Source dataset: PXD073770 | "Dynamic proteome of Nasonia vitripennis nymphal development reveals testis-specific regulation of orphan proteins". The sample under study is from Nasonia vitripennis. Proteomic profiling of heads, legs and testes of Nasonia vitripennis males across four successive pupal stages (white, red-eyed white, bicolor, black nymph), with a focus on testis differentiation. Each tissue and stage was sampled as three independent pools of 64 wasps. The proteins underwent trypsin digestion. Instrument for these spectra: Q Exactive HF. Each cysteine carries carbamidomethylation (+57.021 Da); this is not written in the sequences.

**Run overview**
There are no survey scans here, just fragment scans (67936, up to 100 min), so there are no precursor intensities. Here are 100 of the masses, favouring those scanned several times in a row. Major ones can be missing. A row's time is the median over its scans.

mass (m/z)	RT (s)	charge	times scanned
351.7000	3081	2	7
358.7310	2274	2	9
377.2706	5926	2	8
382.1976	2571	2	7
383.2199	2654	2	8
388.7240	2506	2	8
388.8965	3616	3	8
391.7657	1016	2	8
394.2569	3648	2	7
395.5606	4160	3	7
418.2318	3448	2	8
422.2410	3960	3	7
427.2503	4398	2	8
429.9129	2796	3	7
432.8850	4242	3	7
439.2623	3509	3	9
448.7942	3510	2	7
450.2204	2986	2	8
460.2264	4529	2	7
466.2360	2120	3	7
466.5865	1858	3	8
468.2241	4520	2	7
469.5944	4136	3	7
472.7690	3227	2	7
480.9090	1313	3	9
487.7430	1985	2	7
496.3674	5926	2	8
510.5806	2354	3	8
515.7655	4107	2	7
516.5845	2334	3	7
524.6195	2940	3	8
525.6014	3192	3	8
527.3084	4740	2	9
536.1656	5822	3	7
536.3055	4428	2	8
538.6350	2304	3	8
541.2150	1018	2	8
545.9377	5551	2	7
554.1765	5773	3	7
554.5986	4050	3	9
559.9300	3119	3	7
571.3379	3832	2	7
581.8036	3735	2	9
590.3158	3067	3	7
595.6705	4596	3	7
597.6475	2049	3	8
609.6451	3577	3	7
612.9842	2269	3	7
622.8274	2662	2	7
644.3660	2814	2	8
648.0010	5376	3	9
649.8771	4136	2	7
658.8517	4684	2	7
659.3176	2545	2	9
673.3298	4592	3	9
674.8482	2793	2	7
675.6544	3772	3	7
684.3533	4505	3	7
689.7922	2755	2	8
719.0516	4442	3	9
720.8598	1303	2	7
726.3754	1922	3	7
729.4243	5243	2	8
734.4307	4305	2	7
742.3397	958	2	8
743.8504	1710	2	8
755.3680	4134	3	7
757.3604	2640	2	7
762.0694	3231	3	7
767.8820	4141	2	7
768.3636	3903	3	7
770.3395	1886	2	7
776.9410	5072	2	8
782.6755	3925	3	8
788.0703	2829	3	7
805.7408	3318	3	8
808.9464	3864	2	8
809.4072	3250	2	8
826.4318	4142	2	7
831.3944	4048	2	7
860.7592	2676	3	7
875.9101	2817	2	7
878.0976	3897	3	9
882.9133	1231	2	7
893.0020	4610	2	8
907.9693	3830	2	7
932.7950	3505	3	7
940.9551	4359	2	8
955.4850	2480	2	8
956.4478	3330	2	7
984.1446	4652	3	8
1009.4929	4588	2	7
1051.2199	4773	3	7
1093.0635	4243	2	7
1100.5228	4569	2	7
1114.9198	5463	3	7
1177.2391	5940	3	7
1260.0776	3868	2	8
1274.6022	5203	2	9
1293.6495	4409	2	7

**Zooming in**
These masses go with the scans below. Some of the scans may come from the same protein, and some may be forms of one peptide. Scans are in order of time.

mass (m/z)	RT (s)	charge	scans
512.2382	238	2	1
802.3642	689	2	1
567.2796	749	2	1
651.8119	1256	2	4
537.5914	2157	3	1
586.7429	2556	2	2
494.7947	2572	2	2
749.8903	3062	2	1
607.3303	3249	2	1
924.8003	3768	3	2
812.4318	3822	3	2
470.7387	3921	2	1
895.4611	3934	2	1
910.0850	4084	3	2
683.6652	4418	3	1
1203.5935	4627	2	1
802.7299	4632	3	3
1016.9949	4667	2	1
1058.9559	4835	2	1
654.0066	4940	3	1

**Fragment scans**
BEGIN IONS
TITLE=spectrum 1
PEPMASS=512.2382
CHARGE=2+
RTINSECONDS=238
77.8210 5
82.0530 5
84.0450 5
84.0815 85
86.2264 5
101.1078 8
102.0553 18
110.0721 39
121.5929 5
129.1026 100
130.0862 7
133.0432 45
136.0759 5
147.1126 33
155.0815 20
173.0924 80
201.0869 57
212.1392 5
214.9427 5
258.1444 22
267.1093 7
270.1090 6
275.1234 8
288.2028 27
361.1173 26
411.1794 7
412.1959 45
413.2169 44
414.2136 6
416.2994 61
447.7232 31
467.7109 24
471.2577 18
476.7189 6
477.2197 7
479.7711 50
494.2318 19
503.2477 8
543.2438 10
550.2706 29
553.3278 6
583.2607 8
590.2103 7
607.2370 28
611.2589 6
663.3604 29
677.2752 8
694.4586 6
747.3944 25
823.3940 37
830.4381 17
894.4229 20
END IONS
Best match: AECLHHEK
Posterior probability: 99%
Next best: nothing close
Peak annotations: 129.1026: y1-H2O, 84.0815: immonium K-NH3, 173.0924: a2, 201.0869: b2, 412.1959: y6++, 133.0432: immonium C(cam), 413.2169: y3, 110.0721: immonium H, 823.3940: y6, 147.1126: y1, 550.2706: y4, 663.3604: y5, 361.1173: b3, 467.7109: y7-H2O++, 258.1444: y2-H2O, 102.0553: immonium E, 275.1234: internal-HH, 101.1078: immonium K, 267.1093: internal-HE, 130.0862: y1-NH3, 411.1794: internal-CLH, 477.2197: y7++ 13C, 476.7189: y7++, 611.2589: b5, 84.0450: immonium E-H2O

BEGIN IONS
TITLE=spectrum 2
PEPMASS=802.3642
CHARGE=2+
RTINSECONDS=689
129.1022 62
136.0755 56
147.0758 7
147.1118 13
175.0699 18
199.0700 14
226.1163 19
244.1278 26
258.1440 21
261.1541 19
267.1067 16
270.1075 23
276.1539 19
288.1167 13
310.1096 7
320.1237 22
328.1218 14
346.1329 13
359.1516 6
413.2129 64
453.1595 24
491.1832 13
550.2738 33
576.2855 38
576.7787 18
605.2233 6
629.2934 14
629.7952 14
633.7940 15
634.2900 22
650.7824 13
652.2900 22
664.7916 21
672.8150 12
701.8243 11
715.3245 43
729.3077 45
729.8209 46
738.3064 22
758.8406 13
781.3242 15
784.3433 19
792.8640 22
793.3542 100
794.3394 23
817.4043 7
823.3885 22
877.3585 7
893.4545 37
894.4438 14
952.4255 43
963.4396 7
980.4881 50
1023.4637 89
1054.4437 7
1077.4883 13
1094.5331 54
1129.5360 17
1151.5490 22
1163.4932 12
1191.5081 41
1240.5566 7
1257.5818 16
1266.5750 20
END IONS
Against scan 1, this peptide measures about 580.25 Da heavier. Recurring here: that scan's y1, y3, y4 and y6. Moved by the same mass: that scan's b2 to 781.3242 (b7 here), b5 to 1191.5081 (b10 here).
Best match: SSYDKAECLHHEK
Posterior probability: 99%
Next best: nothing close
Peak annotations: 793.3542: parent-H2O++, 1023.4637: y8, 413.2129: y3, 129.1022: y1-H2O, 136.0755: immonium Y, 729.3077: b12++, 715.3245: y11++, 952.4255: y7, 1191.5081: b10, 576.2855: y9++, 550.2738: y4, 244.1278: internal-DK, 453.1595: b4, 1151.5490: y9, 652.2900: b6, 823.3885: y6, 320.1237: b3-H2O, 634.2900: y10++ 13C, 664.7916: b11++, 258.1440: y2-H2O, 1266.5750: y10, 276.1539: y2, 175.0699: b2, 267.1067: internal-HE, 633.7940: y10++, 781.3242: b7, 147.1118: y1, 758.8406: y12++, 147.0758: a2, 1054.4437: b9

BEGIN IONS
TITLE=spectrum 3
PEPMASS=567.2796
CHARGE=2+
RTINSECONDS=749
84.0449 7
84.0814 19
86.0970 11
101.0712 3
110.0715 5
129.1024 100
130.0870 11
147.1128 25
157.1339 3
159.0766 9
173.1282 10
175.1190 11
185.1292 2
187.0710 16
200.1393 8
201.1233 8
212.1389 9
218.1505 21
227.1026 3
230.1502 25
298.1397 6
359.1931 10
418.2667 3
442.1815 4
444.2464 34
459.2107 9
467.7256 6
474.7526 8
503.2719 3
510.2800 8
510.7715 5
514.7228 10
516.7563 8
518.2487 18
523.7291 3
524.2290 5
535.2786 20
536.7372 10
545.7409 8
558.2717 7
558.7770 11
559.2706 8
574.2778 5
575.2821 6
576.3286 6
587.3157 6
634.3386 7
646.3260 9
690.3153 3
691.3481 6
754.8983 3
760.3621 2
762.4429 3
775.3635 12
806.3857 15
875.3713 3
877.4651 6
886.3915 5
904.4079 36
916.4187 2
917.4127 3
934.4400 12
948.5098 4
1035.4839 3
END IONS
Best match: TKEEAMPEAK
Posterior probability: 99%
Next best: nothing close
Peak annotations: 129.1024: y1-H2O, 904.4079: y8, 444.2464: y4, 147.1128: y1, 230.1502: b2, 218.1505: y2, 84.0814: immonium K-NH3, 775.3635: y7, 130.0870: y1-NH3, 359.1931: b3, 646.3260: y6, 212.1389: b2-H2O, 516.7563: y9++, 559.2706: b5, 201.1233: y2-NH3, 200.1393: y2-H2O, 84.0449: immonium E-H2O, 558.2717: parent-H2O++, 575.2821: y5, 298.1397: internal-PEA, 886.3915: y8-H2O, 690.3153: b6, 916.4187: b8
Probably co-isolated: DAADKTDSAIK [z=2] - 187.0710: b2, 418.2667: y4, 634.3386: y6, 875.3713: b9, 877.4651: y8

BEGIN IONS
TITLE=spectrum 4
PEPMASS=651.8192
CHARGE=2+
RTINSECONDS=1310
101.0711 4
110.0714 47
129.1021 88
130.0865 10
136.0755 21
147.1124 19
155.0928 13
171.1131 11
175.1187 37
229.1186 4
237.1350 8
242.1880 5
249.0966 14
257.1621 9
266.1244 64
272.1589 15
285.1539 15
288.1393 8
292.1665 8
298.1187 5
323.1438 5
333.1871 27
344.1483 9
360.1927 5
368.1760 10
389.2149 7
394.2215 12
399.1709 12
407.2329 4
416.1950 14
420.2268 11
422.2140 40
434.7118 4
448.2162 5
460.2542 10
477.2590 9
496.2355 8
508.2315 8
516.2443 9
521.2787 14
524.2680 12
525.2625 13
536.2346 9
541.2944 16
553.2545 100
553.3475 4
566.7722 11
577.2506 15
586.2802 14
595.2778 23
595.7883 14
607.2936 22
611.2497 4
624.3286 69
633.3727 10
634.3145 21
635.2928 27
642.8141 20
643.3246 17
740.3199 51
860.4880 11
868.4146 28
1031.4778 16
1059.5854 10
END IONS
Best match: IGTYKYEDGTR
Posterior probability: 99%
Next best: nothing close
Peak annotations: 740.3199: y6, 175.1187: y1, 868.4146: y7, 333.1871: y3, 595.2778: y10++, 136.0755: immonium Y, 642.8141: parent-H2O++, 1031.4778: y8, 577.2506: y5, 272.1589: b3, 566.7722: y9++, 171.1131: b2, 536.2346: internal-KYED, 516.2443: y8++, 448.2162: y4, 434.7118: y7++

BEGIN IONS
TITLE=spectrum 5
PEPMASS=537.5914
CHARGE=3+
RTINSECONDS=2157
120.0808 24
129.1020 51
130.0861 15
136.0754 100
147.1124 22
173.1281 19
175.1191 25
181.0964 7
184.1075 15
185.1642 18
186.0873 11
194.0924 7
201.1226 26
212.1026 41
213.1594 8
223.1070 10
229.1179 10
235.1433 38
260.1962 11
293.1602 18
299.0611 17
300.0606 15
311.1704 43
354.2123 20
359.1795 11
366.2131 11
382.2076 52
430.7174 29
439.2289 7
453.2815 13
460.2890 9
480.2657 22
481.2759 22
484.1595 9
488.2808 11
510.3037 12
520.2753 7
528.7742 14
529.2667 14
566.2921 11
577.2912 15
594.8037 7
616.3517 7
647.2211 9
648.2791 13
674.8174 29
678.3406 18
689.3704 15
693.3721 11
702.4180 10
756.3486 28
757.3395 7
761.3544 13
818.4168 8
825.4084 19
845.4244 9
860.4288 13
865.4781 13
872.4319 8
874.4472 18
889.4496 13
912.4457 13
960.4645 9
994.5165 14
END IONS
Best match: VYCGHEYTINNLK
Posterior probability: 99%
Next best: nothing close
Peak annotations: 136.0754: immonium Y, 129.1020: y1-H2O, 235.1433: a2, 674.8174: y11++, 756.3486: y12++, 147.1124: y1, 130.0861: y1-NH3, 994.5165: y8, 865.4781: y7, 566.2921: y9++, 260.1962: y2, 488.2808: y4, 702.4180: y6, 484.1595: internal-CGHE, 594.8037: y10++

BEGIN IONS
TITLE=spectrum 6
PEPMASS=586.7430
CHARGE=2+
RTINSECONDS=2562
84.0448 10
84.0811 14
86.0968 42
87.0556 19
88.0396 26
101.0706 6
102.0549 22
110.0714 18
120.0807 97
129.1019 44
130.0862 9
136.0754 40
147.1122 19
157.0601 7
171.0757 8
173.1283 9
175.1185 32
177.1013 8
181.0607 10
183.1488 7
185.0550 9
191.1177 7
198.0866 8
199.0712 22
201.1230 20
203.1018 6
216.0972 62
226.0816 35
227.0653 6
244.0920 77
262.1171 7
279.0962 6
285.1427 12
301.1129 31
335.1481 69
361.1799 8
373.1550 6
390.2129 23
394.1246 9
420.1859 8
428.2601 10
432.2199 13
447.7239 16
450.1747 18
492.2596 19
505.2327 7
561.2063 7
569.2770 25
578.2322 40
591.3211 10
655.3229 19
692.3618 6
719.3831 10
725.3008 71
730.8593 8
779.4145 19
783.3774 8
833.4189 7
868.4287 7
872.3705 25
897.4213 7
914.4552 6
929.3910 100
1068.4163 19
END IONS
Best match: NEGFFQDCR
Posterior probability: 99%
Next best: nothing close
Peak annotations: 929.3910: y7, 120.0807: immonium F, 244.0920: b2, 725.3008: y5, 335.1481: y2, 216.0972: a2, 578.2322: y4, 226.0816: b2-H2O, 175.1185: y1, 301.1129: b3, 88.0396: immonium D, 872.3705: y6, 102.0549: immonium E, 87.0556: a1, 450.1747: y3, 84.0448: immonium E-H2O, 561.2063: y4-NH3, 101.0706: immonium Q, 227.0653: b2-NH3

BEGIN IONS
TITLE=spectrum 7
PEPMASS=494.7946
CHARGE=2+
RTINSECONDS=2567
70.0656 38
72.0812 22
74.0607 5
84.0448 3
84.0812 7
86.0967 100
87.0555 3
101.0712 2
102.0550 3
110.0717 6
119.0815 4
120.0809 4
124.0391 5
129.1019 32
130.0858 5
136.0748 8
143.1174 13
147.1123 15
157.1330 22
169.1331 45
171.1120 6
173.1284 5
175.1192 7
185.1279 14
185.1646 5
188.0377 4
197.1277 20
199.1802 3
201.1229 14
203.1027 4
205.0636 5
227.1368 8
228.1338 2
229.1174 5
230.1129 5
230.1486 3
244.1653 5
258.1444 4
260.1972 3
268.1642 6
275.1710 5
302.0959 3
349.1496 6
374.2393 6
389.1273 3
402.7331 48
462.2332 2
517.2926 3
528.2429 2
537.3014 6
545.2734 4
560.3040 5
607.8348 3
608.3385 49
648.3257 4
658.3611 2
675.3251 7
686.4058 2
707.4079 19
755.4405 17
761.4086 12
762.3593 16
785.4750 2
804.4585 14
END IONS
Best match: LAPVAYNIK
Posterior probability: 99%
Next best: nothing close
Peak annotations: 86.0967: immonium L/I, 608.3385: y5, 402.7331: y7++, 169.1331: internal-PV-CO, 70.0656: immonium P, 129.1019: y1-H2O, 72.0812: immonium V, 157.1330: a2, 197.1277: internal-PV, 707.4079: y6, 147.1123: y1, 185.1279: b2, 804.4585: y7, 143.1174: internal-VA-CO, 136.0748: immonium Y, 84.0812: immonium K-NH3, 374.2393: y3, 537.3014: y4, 349.1496: internal-AYN, 171.1120: internal-VA, 268.1642: internal-APV, 130.0858: y1-NH3, 545.2734: internal-PVAYN, 260.1972: y2, 87.0555: immonium N, 228.1338: internal-NI, 462.2332: internal-AYNI

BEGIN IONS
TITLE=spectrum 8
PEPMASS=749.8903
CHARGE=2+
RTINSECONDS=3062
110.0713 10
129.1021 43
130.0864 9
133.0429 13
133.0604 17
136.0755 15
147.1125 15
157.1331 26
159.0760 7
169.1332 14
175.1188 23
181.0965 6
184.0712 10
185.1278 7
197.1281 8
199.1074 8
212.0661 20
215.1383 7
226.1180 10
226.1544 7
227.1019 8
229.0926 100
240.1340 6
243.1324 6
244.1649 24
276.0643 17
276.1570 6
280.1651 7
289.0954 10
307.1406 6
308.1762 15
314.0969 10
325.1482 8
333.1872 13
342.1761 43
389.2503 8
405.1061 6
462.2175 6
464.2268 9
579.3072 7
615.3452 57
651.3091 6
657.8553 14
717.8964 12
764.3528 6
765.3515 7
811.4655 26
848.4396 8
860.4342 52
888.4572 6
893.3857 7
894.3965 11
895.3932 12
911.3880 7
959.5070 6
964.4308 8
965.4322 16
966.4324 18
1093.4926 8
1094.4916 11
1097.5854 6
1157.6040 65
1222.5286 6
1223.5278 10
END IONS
Best match: NNLPTVPSTIGEEK
Posterior probability: 99%
Next best: nothing close
Peak annotations: 229.0926: b2, 1157.6040: y11, 860.4342: y8, 129.1021: y1-H2O, 342.1761: b3, 212.0661: b2-NH3, 147.1125: y1, 130.0864: y1-NH3, 325.1482: b3-NH3, 579.3072: y11++, 462.2175: y4, 959.5070: y9, 276.1570: y2
Probably co-isolated: DCEQAENWMSAR [z=2] - 175.1188: y1, 276.0643: b2, 333.1872: y3, 405.1061: b3, 464.2268: y4, 764.3528: y6, 893.3857: y7, 964.4308: y8

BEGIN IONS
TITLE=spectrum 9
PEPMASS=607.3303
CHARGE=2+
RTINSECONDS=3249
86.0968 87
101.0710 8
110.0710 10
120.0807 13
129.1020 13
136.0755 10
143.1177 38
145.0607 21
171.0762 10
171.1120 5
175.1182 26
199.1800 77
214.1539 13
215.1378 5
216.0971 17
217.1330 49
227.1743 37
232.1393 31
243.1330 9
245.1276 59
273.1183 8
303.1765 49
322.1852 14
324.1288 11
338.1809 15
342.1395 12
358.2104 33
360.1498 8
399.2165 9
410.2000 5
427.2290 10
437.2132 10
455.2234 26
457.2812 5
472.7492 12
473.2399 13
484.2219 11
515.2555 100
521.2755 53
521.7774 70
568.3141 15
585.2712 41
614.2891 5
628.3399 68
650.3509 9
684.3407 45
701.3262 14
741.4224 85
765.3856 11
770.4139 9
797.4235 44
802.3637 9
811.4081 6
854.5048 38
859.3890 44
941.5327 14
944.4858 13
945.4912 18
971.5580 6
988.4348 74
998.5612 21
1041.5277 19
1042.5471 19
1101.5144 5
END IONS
Best match: SGAGSLLLPDGAR
Posterior probability: 99%
Next best: nothing close
Peak annotations: 515.2555: y5, 86.0968: immonium L/I, 741.4224: y7, 628.3399: y6, 303.1765: y3, 854.5048: y8, 455.2234: b6-H2O, 175.1182: y1, 145.0607: b2, 998.5612: y10, 216.0971: b3, 941.5327: y9, 342.1395: b5-H2O, 360.1498: b5, 273.1183: b4
Probably co-isolated: GIPFLVTHDGR [z=2] - 171.1120: b2, 232.1393: y2, 484.2219: y4, 585.2712: y5, 684.3407: y6, 797.4235: y7, 944.4858: y8

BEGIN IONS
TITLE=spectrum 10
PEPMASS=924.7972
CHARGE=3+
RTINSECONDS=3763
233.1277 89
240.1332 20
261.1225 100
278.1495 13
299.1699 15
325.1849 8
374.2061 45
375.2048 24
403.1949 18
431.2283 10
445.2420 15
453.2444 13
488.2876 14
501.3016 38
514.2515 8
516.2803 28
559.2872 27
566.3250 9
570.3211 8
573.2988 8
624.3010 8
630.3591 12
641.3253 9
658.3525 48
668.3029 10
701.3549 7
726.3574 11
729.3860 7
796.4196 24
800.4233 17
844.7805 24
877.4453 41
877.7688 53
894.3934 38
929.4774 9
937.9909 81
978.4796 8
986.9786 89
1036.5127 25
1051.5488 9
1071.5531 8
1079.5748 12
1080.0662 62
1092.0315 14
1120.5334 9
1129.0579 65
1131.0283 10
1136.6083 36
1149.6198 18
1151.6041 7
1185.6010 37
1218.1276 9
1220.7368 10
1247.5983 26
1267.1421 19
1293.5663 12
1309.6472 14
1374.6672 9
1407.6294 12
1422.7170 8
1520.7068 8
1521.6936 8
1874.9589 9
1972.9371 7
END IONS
Best match: AAPYLGQVPNLQICPQKPES[+79.9663]PKEK
Posterior probability: 99%
Next best: nothing close
Peak annotations: 261.1225: internal-PY, 986.9786: y16++, 233.1277: internal-PY-CO, 937.9909: y16-H3PO4++, 1129.0579: y19++, 1080.0662: y19-H3PO4++, 658.3525: internal-PYLGQV, 374.2061: internal-PYL, 894.3934: y7, 501.3016: y4, 1185.6010: y20++, 1136.6083: y20-H3PO4++, 516.2803: b5, 559.2872: internal-PYLGQ, 1247.5983: y10, 1036.5127: y17++, 796.4196: y7-H3PO4, 240.1332: b3, 1267.1421: y21++, 403.1949: b4, 1149.6198: y10-H3PO4, 800.4233: b8, 445.2420: internal-APYL, 299.1699: internal-LGQ, 1092.0315: y18-NH3++, 1309.6472: y11-H3PO4, 488.2876: a5, 453.2444: internal-PNLQ, 1407.6294: y11, 726.3574: internal-PNLQIC, 668.3029: y5, 431.2283: internal-PYLG, 1051.5488: y18-H3PO4++, 1874.9589: y16-H3PO4, 1120.5334: y19-NH3++, 1218.1276: y21-H3PO4++, 566.3250: internal-PNLQI, 1422.7170: y12-H3PO4, 978.4796: y16-NH3++, 624.3010: y10++, 573.2988: b6, 325.1849: internal-QVP, 1520.7068: y12, 570.3211: y5-H3PO4, 701.3549: b7, 1972.9371: y16

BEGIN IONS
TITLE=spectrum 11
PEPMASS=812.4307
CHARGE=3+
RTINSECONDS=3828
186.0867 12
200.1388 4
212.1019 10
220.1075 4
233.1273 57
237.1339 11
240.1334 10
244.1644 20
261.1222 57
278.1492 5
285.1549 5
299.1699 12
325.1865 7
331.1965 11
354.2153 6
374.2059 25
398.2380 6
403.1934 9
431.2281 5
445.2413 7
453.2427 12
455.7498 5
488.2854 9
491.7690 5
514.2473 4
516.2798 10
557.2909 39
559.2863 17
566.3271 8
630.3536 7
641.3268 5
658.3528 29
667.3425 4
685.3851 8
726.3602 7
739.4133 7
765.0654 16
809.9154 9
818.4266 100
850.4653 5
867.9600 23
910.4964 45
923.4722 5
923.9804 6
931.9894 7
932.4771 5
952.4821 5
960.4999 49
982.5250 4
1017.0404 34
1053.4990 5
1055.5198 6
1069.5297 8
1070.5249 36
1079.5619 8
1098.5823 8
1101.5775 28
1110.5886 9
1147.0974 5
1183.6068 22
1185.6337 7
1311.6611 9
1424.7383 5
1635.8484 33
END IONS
Relative to scan 10, the neutral mass is about 337.10 Da lighter. The peaks in common include that scan's b3, b4 and b5. Moved by the same mass, divided by the ion's charge: scan 10's y5 to 331.1965 (y3 here), y7 to 557.2909 (y5 here), y10 to 910.4964 (y8 here), y10++ to 455.7498 (y8++ here), y11 to 1070.5249 (y9 here).
Best match: AAPYLGQVPNLQICPQKPESPK
Posterior probability: 99%
Next best: nothing close
Peak annotations: 818.4266: y14++, 233.1273: internal-PY-CO, 261.1222: internal-PY, 960.4999: y17++, 910.4964: y8, 557.2909: y5, 1070.5249: y9, 1017.0404: y18++, 1635.8484: y14, 658.3528: internal-PYLGQV, 374.2059: internal-PYL, 867.9600: y15++, 1183.6068: y10, 244.1644: y2, 559.2863: internal-PYLGQ, 765.0654: y20+++, 186.0867: internal-GQ, 453.2427: internal-PNLQ, 299.1699: internal-LGQ, 331.1965: y3, 516.2798: b5, 240.1334: b3, 212.1019: internal-PN, 1311.6611: y11, 809.9154: y14-NH3++, 403.1934: b4, 488.2854: a5, 1098.5823: y19++, 685.3851: y6, 566.3271: internal-PNLQI, 325.1865: internal-QVP, 445.2413: internal-APYL, 726.3602: internal-PNLQIC, 931.9894: y16++, 923.9804: y16-NH3++ 13C, 398.2380: internal-LGQV, 431.2281: internal-PYLG, 455.7498: y8++, 1147.0974: y20++, 285.1549: internal-GQV, 1053.4990: y9-NH3, 1424.7383: y12, 923.4722: y16-NH3++, 667.3425: internal-PQKPES

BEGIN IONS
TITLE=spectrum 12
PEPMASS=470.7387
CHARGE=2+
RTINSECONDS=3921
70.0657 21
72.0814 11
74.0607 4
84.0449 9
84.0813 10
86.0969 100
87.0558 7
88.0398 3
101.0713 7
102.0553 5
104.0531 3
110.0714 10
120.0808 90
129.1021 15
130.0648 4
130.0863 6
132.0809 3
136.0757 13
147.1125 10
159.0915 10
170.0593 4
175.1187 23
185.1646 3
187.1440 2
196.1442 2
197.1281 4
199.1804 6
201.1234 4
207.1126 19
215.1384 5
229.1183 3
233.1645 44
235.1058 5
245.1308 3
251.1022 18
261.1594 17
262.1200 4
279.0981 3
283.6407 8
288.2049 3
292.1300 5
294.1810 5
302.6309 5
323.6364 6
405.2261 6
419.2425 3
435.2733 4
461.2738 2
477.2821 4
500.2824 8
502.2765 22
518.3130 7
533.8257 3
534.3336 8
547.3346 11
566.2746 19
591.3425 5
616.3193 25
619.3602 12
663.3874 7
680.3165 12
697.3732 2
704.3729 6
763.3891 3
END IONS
Best match: no confident match

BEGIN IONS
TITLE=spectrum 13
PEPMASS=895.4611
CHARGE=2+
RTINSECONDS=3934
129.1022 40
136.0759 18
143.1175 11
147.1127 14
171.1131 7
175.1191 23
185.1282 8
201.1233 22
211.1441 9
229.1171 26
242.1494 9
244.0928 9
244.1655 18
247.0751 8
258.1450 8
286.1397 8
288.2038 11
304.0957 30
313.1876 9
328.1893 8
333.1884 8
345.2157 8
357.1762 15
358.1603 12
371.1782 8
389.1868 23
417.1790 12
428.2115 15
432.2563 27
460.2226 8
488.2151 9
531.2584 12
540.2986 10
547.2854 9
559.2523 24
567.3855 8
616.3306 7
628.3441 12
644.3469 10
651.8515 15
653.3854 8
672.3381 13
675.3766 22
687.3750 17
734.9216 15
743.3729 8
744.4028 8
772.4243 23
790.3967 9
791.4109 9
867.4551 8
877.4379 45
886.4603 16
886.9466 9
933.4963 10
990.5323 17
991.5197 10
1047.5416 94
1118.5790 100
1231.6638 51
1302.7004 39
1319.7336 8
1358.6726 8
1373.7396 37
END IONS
Best match: MDGIAALAGISDKDVASR
Posterior probability: 99%
Next best: nothing close
Peak annotations: 1118.5790: y11, 1047.5416: y10, 1231.6638: y12, 877.4379: y8, 1302.7004: y13, 1373.7396: y14, 304.0957: b3, 432.2563: y4, 559.2523: b6, 175.1191: y1, 772.4243: y16++, 389.1868: a4, 675.3766: y6, 201.1233: internal-IS, 687.3750: y14++, 990.5323: y9, 886.4603: parent-H2O++, 651.8515: y13++, 357.1762: internal-DGIA, 672.3381: b7, 417.1790: b4, 531.2584: a6, 143.1175: internal-GI-CO, 644.3469: a7, 790.3967: y7, 488.2151: b5, 547.2854: y5, 886.9466: parent-NH3++, 242.1494: internal-GIA, 313.1876: internal-GIAA, 333.1884: y3, 185.1282: internal-IA, 247.0751: b2, 258.1450: internal-GIS, 1358.6726: b14, 286.1397: internal-DGI, 743.3729: b8, 460.2226: a5, 171.1131: internal-GI, 616.3306: y12++

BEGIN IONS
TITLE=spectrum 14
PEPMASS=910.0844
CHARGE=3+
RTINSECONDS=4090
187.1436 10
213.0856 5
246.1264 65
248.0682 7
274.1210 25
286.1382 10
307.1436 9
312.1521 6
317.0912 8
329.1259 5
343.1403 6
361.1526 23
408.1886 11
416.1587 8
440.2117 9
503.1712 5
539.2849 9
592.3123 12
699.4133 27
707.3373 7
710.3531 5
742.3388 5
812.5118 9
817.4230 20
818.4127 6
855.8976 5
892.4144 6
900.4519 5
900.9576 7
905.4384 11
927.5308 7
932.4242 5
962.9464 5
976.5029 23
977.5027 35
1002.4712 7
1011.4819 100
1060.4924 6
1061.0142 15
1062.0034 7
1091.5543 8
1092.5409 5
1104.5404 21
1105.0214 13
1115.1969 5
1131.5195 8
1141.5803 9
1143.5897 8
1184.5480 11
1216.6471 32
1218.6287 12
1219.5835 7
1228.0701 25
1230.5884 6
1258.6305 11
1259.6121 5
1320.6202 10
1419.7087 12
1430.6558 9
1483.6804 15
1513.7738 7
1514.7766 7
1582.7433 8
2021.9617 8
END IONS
Best match: CLSCSVPDVQVYGGDDRIDALTCK
Posterior probability: 99%
Next best: nothing close
Peak annotations: 1011.4819: y18++, 246.1264: a2, 1228.0701: y22++, 274.1210: b2, 361.1526: b3, 1104.5404: y20++, 1061.0142: y19++, 1483.6804: y13, 592.3123: y5, 408.1886: y3, 905.4384: y16++, 1184.5480: y21++, 1320.6202: y12, 440.2117: internal-PDVQ, 307.1436: y2, 539.2849: internal-PDVQV, 1582.7433: y14, 2021.9617: y18, 1091.5543: y9, 1002.4712: y18-H2O++, 707.3373: y6, 248.0682: internal-SC, 343.1403: b3-H2O, 312.1521: internal-VPD, 503.1712: b4-H2O, 742.3388: y13++, 213.0856: internal-PD, 855.8976: y15++, 962.9464: y17++

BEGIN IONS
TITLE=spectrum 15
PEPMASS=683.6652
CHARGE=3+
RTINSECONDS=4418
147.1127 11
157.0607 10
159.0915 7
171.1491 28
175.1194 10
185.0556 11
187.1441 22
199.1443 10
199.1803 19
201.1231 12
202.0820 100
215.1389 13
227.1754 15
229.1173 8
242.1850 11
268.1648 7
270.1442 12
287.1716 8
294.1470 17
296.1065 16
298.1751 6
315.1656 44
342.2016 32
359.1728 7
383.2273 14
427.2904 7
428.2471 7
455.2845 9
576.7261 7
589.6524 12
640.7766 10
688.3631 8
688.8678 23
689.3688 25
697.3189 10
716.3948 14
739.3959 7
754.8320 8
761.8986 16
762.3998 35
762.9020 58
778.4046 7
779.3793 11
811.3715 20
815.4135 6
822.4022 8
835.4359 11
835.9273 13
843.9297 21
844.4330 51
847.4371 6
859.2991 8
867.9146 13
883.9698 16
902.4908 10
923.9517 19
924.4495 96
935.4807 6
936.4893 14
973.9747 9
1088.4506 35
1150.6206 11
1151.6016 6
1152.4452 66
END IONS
Best match: SNIILDIKPWDDETDM[+15.9949]K
Posterior probability: 99%
Next best: nothing close
Peak annotations: 202.0820: b2, 924.4495: y15++, 1152.4452: y9, 315.1656: b3, 1088.4506: y9-CH4SO, 342.2016: internal-ILD, 811.3715: y13++, 294.1470: y2, 867.9146: y14++, 185.0556: b2-NH3, 779.3793: y13-CH4SO++, 147.1127: y1, 697.3189: y11++, 640.7766: y10++, 455.2845: internal-IILD, 287.1716: a3, 754.8320: y12++, 428.2471: b4, 159.0915: immonium W, 576.7261: y9++

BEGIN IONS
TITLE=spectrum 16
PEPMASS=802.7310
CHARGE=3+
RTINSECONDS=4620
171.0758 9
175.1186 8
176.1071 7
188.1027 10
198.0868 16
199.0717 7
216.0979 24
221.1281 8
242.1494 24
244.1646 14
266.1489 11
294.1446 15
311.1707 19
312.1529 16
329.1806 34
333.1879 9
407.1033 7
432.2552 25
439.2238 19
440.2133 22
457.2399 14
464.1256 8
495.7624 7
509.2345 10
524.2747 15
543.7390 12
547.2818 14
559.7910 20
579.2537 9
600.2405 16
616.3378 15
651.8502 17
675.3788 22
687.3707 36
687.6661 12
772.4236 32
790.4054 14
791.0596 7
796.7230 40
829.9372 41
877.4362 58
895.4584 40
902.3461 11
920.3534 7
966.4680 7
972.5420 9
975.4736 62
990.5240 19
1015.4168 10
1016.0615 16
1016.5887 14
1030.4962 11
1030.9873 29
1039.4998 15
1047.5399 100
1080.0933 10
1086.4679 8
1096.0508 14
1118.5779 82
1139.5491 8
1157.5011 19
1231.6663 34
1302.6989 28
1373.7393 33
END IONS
Compared with scan 13, the neutral mass is about 616.26 Da heavier. Recurring here: that scan's y11, y12, y12++, y13, y13++, y14, y14++ and y16++. Moved by the same mass: scan 13's b3 to 920.3534 (b8 here).
Best match: QSLQCMDGIAALAGISDKDVASR
Posterior probability: 99%
Next best: nothing close
Peak annotations: 1047.5399: y10, 1118.5779: y11, 975.4736: y19++, 877.4362: y8, 829.9372: y17++, 895.4584: y18++, 796.7230: parent-H2O+++, 687.3707: y14++, 329.1806: b3, 1231.6663: y12, 1373.7393: y14, 772.4236: y16++, 1030.9873: y20-NH3++, 1302.6989: y13, 432.2552: y4, 242.1494: internal-LQ, 216.0979: b2, 675.3788: y6, 440.2133: b4-NH3, 559.7910: y11++, 439.2238: y8++, 311.1707: b3-H2O, 1157.5011: b11-H2O, 990.5240: y9, 651.8502: y13++, 198.0868: b2-H2O, 600.2405: b5-NH3, 312.1529: b3-NH3, 1039.4998: y20++, 616.3378: y12++, 524.2747: y10++, 790.4054: y7, 547.2818: y5, 457.2399: b4, 1096.0508: y21++, 902.3461: b8-H2O, 188.1027: a2, 333.1879: y3, 464.1256: internal-CMDG, 175.1186: y1, 1086.4679: b10-H2O, 1139.5491: y22++, 407.1033: internal-CMD, 966.4680: y19-H2O++, 920.3534: b8, 199.0717: b2-NH3, 495.7624: y9++

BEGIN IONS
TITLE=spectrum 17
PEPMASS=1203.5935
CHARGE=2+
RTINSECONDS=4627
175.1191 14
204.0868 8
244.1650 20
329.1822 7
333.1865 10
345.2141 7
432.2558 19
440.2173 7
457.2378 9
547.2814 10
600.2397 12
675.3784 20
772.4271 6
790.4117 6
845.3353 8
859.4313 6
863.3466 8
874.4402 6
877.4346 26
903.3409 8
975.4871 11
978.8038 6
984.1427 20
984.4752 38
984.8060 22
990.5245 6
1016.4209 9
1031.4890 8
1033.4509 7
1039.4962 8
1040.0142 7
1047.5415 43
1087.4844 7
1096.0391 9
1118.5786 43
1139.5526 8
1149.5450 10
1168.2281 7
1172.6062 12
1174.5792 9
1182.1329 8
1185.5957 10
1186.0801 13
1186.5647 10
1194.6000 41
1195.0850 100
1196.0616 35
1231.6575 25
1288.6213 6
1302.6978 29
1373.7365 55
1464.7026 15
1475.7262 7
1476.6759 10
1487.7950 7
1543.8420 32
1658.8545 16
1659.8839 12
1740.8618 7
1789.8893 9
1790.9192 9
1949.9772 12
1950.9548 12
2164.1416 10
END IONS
The same neutral mass as scan 16, at another charge and at about the same time. The peaks in common include scan 16's y12, y13, y14, y16++, y19++, y20++, y21++ and y22++.
Best match: QSLQCMDGIAALAGISDKDVASR
Posterior probability: 99%
Next best: nothing close
Peak annotations: 1195.0850: parent-NH3++, 1373.7365: y14, 1047.5415: y10, 1118.5786: y11, 1194.6000: parent-H2O++, 1543.8420: y16, 1302.6978: y13, 877.4346: y8, 1231.6575: y12, 675.3784: y6, 432.2558: y4, 1658.8545: y17, 175.1191: y1, 1949.9772: y19, 600.2397: b5-NH3, 975.4871: y19++, 333.1865: y3, 547.2814: y5, 457.2378: b4, 1096.0391: y21++, 1016.4209: b9-NH3, 1789.8893: y18, 1039.4962: y20++, 845.3353: b7-H2O, 1139.5526: y22++, 903.3409: b8-NH3, 863.3466: b7, 329.1822: b3, 1033.4509: b9, 440.2173: b4-NH3, 990.5245: y9, 772.4271: y16++, 1288.6213: b12, 859.4313: y8-H2O, 790.4117: y7

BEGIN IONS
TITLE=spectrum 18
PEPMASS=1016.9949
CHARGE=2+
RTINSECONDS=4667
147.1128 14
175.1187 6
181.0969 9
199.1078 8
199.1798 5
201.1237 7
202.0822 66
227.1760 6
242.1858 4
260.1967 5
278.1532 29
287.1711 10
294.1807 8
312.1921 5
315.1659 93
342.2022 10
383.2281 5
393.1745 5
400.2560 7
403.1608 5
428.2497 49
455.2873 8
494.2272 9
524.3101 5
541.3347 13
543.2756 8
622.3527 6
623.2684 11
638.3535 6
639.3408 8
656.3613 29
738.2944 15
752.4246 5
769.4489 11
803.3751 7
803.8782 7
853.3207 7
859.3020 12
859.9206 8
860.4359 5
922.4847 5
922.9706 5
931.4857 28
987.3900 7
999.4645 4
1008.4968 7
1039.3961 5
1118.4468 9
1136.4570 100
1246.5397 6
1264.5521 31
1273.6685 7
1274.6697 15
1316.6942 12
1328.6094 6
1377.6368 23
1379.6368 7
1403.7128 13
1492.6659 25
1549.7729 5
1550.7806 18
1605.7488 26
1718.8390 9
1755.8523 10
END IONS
Compared with scan 15, the neutral mass is about 16.00 Da lighter. The peaks in common include scan 15's b2, b3, b4 and y1. Moved by the same mass, divided by the ion's charge: that scan's y2 to 278.1532, y9 to 1136.4570, y13++ to 803.3751, y14++ to 859.9206.
Best match: SNIILDIKPWDDETDMK
Posterior probability: 99%
Next best: nothing close
Peak annotations: 1136.4570: y9, 315.1659: b3, 202.0822: b2, 428.2497: b4, 1264.5521: y10, 278.1532: y2, 656.3613: b6, 1605.7488: y13, 1492.6659: y12, 1377.6368: y11, 738.2944: y6, 147.1128: y1, 541.3347: b5, 623.2684: y5, 769.4489: b7, 342.2022: internal-ILD, 1755.8523: b15, 287.1711: a3, 494.2272: y4, 1718.8390: y14, 1118.4468: y9-H2O, 455.2873: internal-IILD, 639.3408: b6-NH3, 859.9206: y14++, 803.8782: y13++ 13C, 853.3207: y7, 400.2560: a4, 803.3751: y13++, 638.3535: b6-H2O, 227.1760: internal-II, 1246.5397: y10-H2O, 1039.3961: y8, 752.4246: b7-NH3, 524.3101: b5-NH3, 199.1798: internal-II-CO, 242.1858: internal-IK

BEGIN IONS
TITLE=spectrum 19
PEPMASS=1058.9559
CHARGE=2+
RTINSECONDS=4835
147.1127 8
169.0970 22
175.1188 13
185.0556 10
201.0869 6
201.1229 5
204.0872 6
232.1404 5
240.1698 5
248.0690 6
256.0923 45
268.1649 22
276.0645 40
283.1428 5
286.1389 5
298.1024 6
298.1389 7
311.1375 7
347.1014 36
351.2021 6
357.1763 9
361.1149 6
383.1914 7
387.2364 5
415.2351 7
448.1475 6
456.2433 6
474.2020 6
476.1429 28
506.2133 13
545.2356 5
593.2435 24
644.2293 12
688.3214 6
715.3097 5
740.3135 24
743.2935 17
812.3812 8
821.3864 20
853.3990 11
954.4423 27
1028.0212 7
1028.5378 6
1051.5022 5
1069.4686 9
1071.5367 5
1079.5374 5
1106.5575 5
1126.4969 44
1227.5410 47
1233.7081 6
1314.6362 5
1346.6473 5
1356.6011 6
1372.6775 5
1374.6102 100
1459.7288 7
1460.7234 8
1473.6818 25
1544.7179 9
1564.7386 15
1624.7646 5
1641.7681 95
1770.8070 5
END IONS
Best match: DCAEPAVFTGDTLFSGGCGR
Posterior probability: 99%
Next best: nothing close
Peak annotations: 1374.6102: y13, 1641.7681: y16, 1227.5410: y12, 1126.4969: y11, 276.0645: b2, 347.1014: b3, 476.1429: b4, 954.4423: y9, 1473.6818: y14, 593.2435: y6, 740.3135: y7, 268.1649: internal-PAV, 169.0970: internal-PA, 821.3864: y16++, 175.1188: y1, 506.2133: y5, 644.2293: b6, 853.3990: y8, 1544.7179: y15, 1069.4686: y10, 812.3812: y16-H2O++, 415.2351: internal-PAVF, 298.1389: internal-AEP, 201.0869: internal-AE, 448.1475: a4, 361.1149: internal-CAE, 248.0690: a2, 1356.6011: y13-H2O, 232.1404: y2, 1770.8070: y17

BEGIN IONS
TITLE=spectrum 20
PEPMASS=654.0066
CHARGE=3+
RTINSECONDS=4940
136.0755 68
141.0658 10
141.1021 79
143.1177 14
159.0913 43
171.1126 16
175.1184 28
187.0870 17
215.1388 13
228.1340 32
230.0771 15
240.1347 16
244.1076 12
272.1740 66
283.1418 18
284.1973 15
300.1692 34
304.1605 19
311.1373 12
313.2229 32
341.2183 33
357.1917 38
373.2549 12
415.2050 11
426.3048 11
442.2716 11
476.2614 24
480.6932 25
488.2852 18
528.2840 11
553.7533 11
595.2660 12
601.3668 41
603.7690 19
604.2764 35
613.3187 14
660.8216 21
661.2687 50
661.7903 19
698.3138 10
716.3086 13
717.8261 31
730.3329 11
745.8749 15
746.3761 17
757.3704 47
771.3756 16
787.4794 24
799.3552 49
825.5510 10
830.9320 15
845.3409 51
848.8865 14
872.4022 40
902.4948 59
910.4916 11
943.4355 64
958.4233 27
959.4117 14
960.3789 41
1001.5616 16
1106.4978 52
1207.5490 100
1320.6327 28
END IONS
Best match: IWGLGLITYADGSHGFPR
Posterior probability: 99%
Next best: nothing close
Peak annotations: 1207.5490: y11, 136.0755: immonium Y, 272.1740: y2, 943.4355: y9, 1106.4978: y10, 757.3704: y7, 159.0913: immonium W, 872.4022: y8, 357.1917: b3, 604.2764: y11++, 300.1692: b2, 341.2183: internal-GLGL, 228.1340: internal-GLG, 175.1184: y1, 1320.6327: y12, 476.2614: y4, 660.8216: y12++, 746.3761: y14++ 13C, 171.1126: internal-GL, 745.8749: y14++, 284.1973: internal-LGL, 830.9320: y16++, 143.1177: internal-GL-CO, 613.3187: y5, 215.1388: internal-IT, 244.1076: internal-WG, 595.2660: y11-H2O++, 553.7533: y10++
Probably co-isolated: GHYTEGAELVDSVLDVVR [z=3] - 373.2549: y3, 488.2852: y4, 601.3668: y5, 845.3409: b8, 902.4948: y8, 958.4233: b9, 1001.5616: y9

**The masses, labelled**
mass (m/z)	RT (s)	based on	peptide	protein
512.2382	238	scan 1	AECLHHEK	Elongation factor 1-delta (A0A7M7LIX1)
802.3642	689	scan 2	SSYDKAECLHHEK	Elongation factor 1-delta (A0A7M7LIX1)
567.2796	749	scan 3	TKEEAMPEAK	Elongation factor 1-delta (A0A7M7LIX1)
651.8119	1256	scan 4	IGTYKYEDGTR	MORN repeat-containing protein 4 (A0A7M7QKF5)
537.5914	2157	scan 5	VYCGHEYTINNLK	hydroxyacylglutathione hydrolase (A0A7M7G347)
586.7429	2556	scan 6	NEGFFQDCR	MORN repeat-containing protein 4 (A0A7M7QKF5)
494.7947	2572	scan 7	LAPVAYNIK	Elongation factor 1-delta (A0A7M7LIX1)
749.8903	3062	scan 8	NNLPTVPSTIGEEK	hydroxyacylglutathione hydrolase (A0A7M7G347)
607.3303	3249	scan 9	SGAGSLLLPDGAR	MORN repeat-containing protein 4 (A0A7M7QKF5)
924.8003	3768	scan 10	AAPYLGQVPNLQICPQKPES[+79.9663]PKEK	Elongation factor 1-delta (A0A7M7LIX1)
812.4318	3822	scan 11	AAPYLGQVPNLQICPQKPESPK	Elongation factor 1-delta (A0A7M7LIX1)
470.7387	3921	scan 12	not assigned	-
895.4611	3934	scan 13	MDGIAALAGISDKDVASR	Elongation factor 1-delta (A0A7M7LIX1)
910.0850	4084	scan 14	CLSCSVPDVQVYGGDDRIDALTCK	hydroxyacylglutathione hydrolase (A0A7M7G347)
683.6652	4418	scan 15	SNIILDIKPWDDETDM[+15.9949]K	Elongation factor 1-delta (A0A7M7LIX1)
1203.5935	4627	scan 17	QSLQCMDGIAALAGISDKDVASR	Elongation factor 1-delta (A0A7M7LIX1)
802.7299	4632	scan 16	QSLQCMDGIAALAGISDKDVASR	Elongation factor 1-delta (A0A7M7LIX1)
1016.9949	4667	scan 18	SNIILDIKPWDDETDMK	Elongation factor 1-delta (A0A7M7LIX1)
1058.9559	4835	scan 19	DCAEPAVFTGDTLFSGGCGR	hydroxyacylglutathione hydrolase (A0A7M7G347)
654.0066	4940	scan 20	IWGLGLITYADGSHGFPR	MORN repeat-containing protein 4 (A0A7M7QKF5)

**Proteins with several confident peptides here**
- Scans 1, 2, 3, 7, 10, 11, 13, 15, 16, 17 and 18: 9 peptides of Elongation factor 1-delta (100117276, A0A7M7LIX1). These scans cover residues 16-28, 109-118, 211-233, 269-292, 342-358 and 379-387 of its 427 residues.
- Scans 4, 6, 9 and 20: 4 peptides of MORN repeat-containing protein 4 (A0A7M7QKF5). These scans cover residues 8-18, 30-42 and 98-124 of its 150 residues.
- Scans 5, 8, 14 and 19: 4 peptides of hydroxyacylglutathione hydrolase (100118152, A0A7M7G347). These scans cover residues 112-135, 169-188, 214-226 and 251-264 of its 302 residues.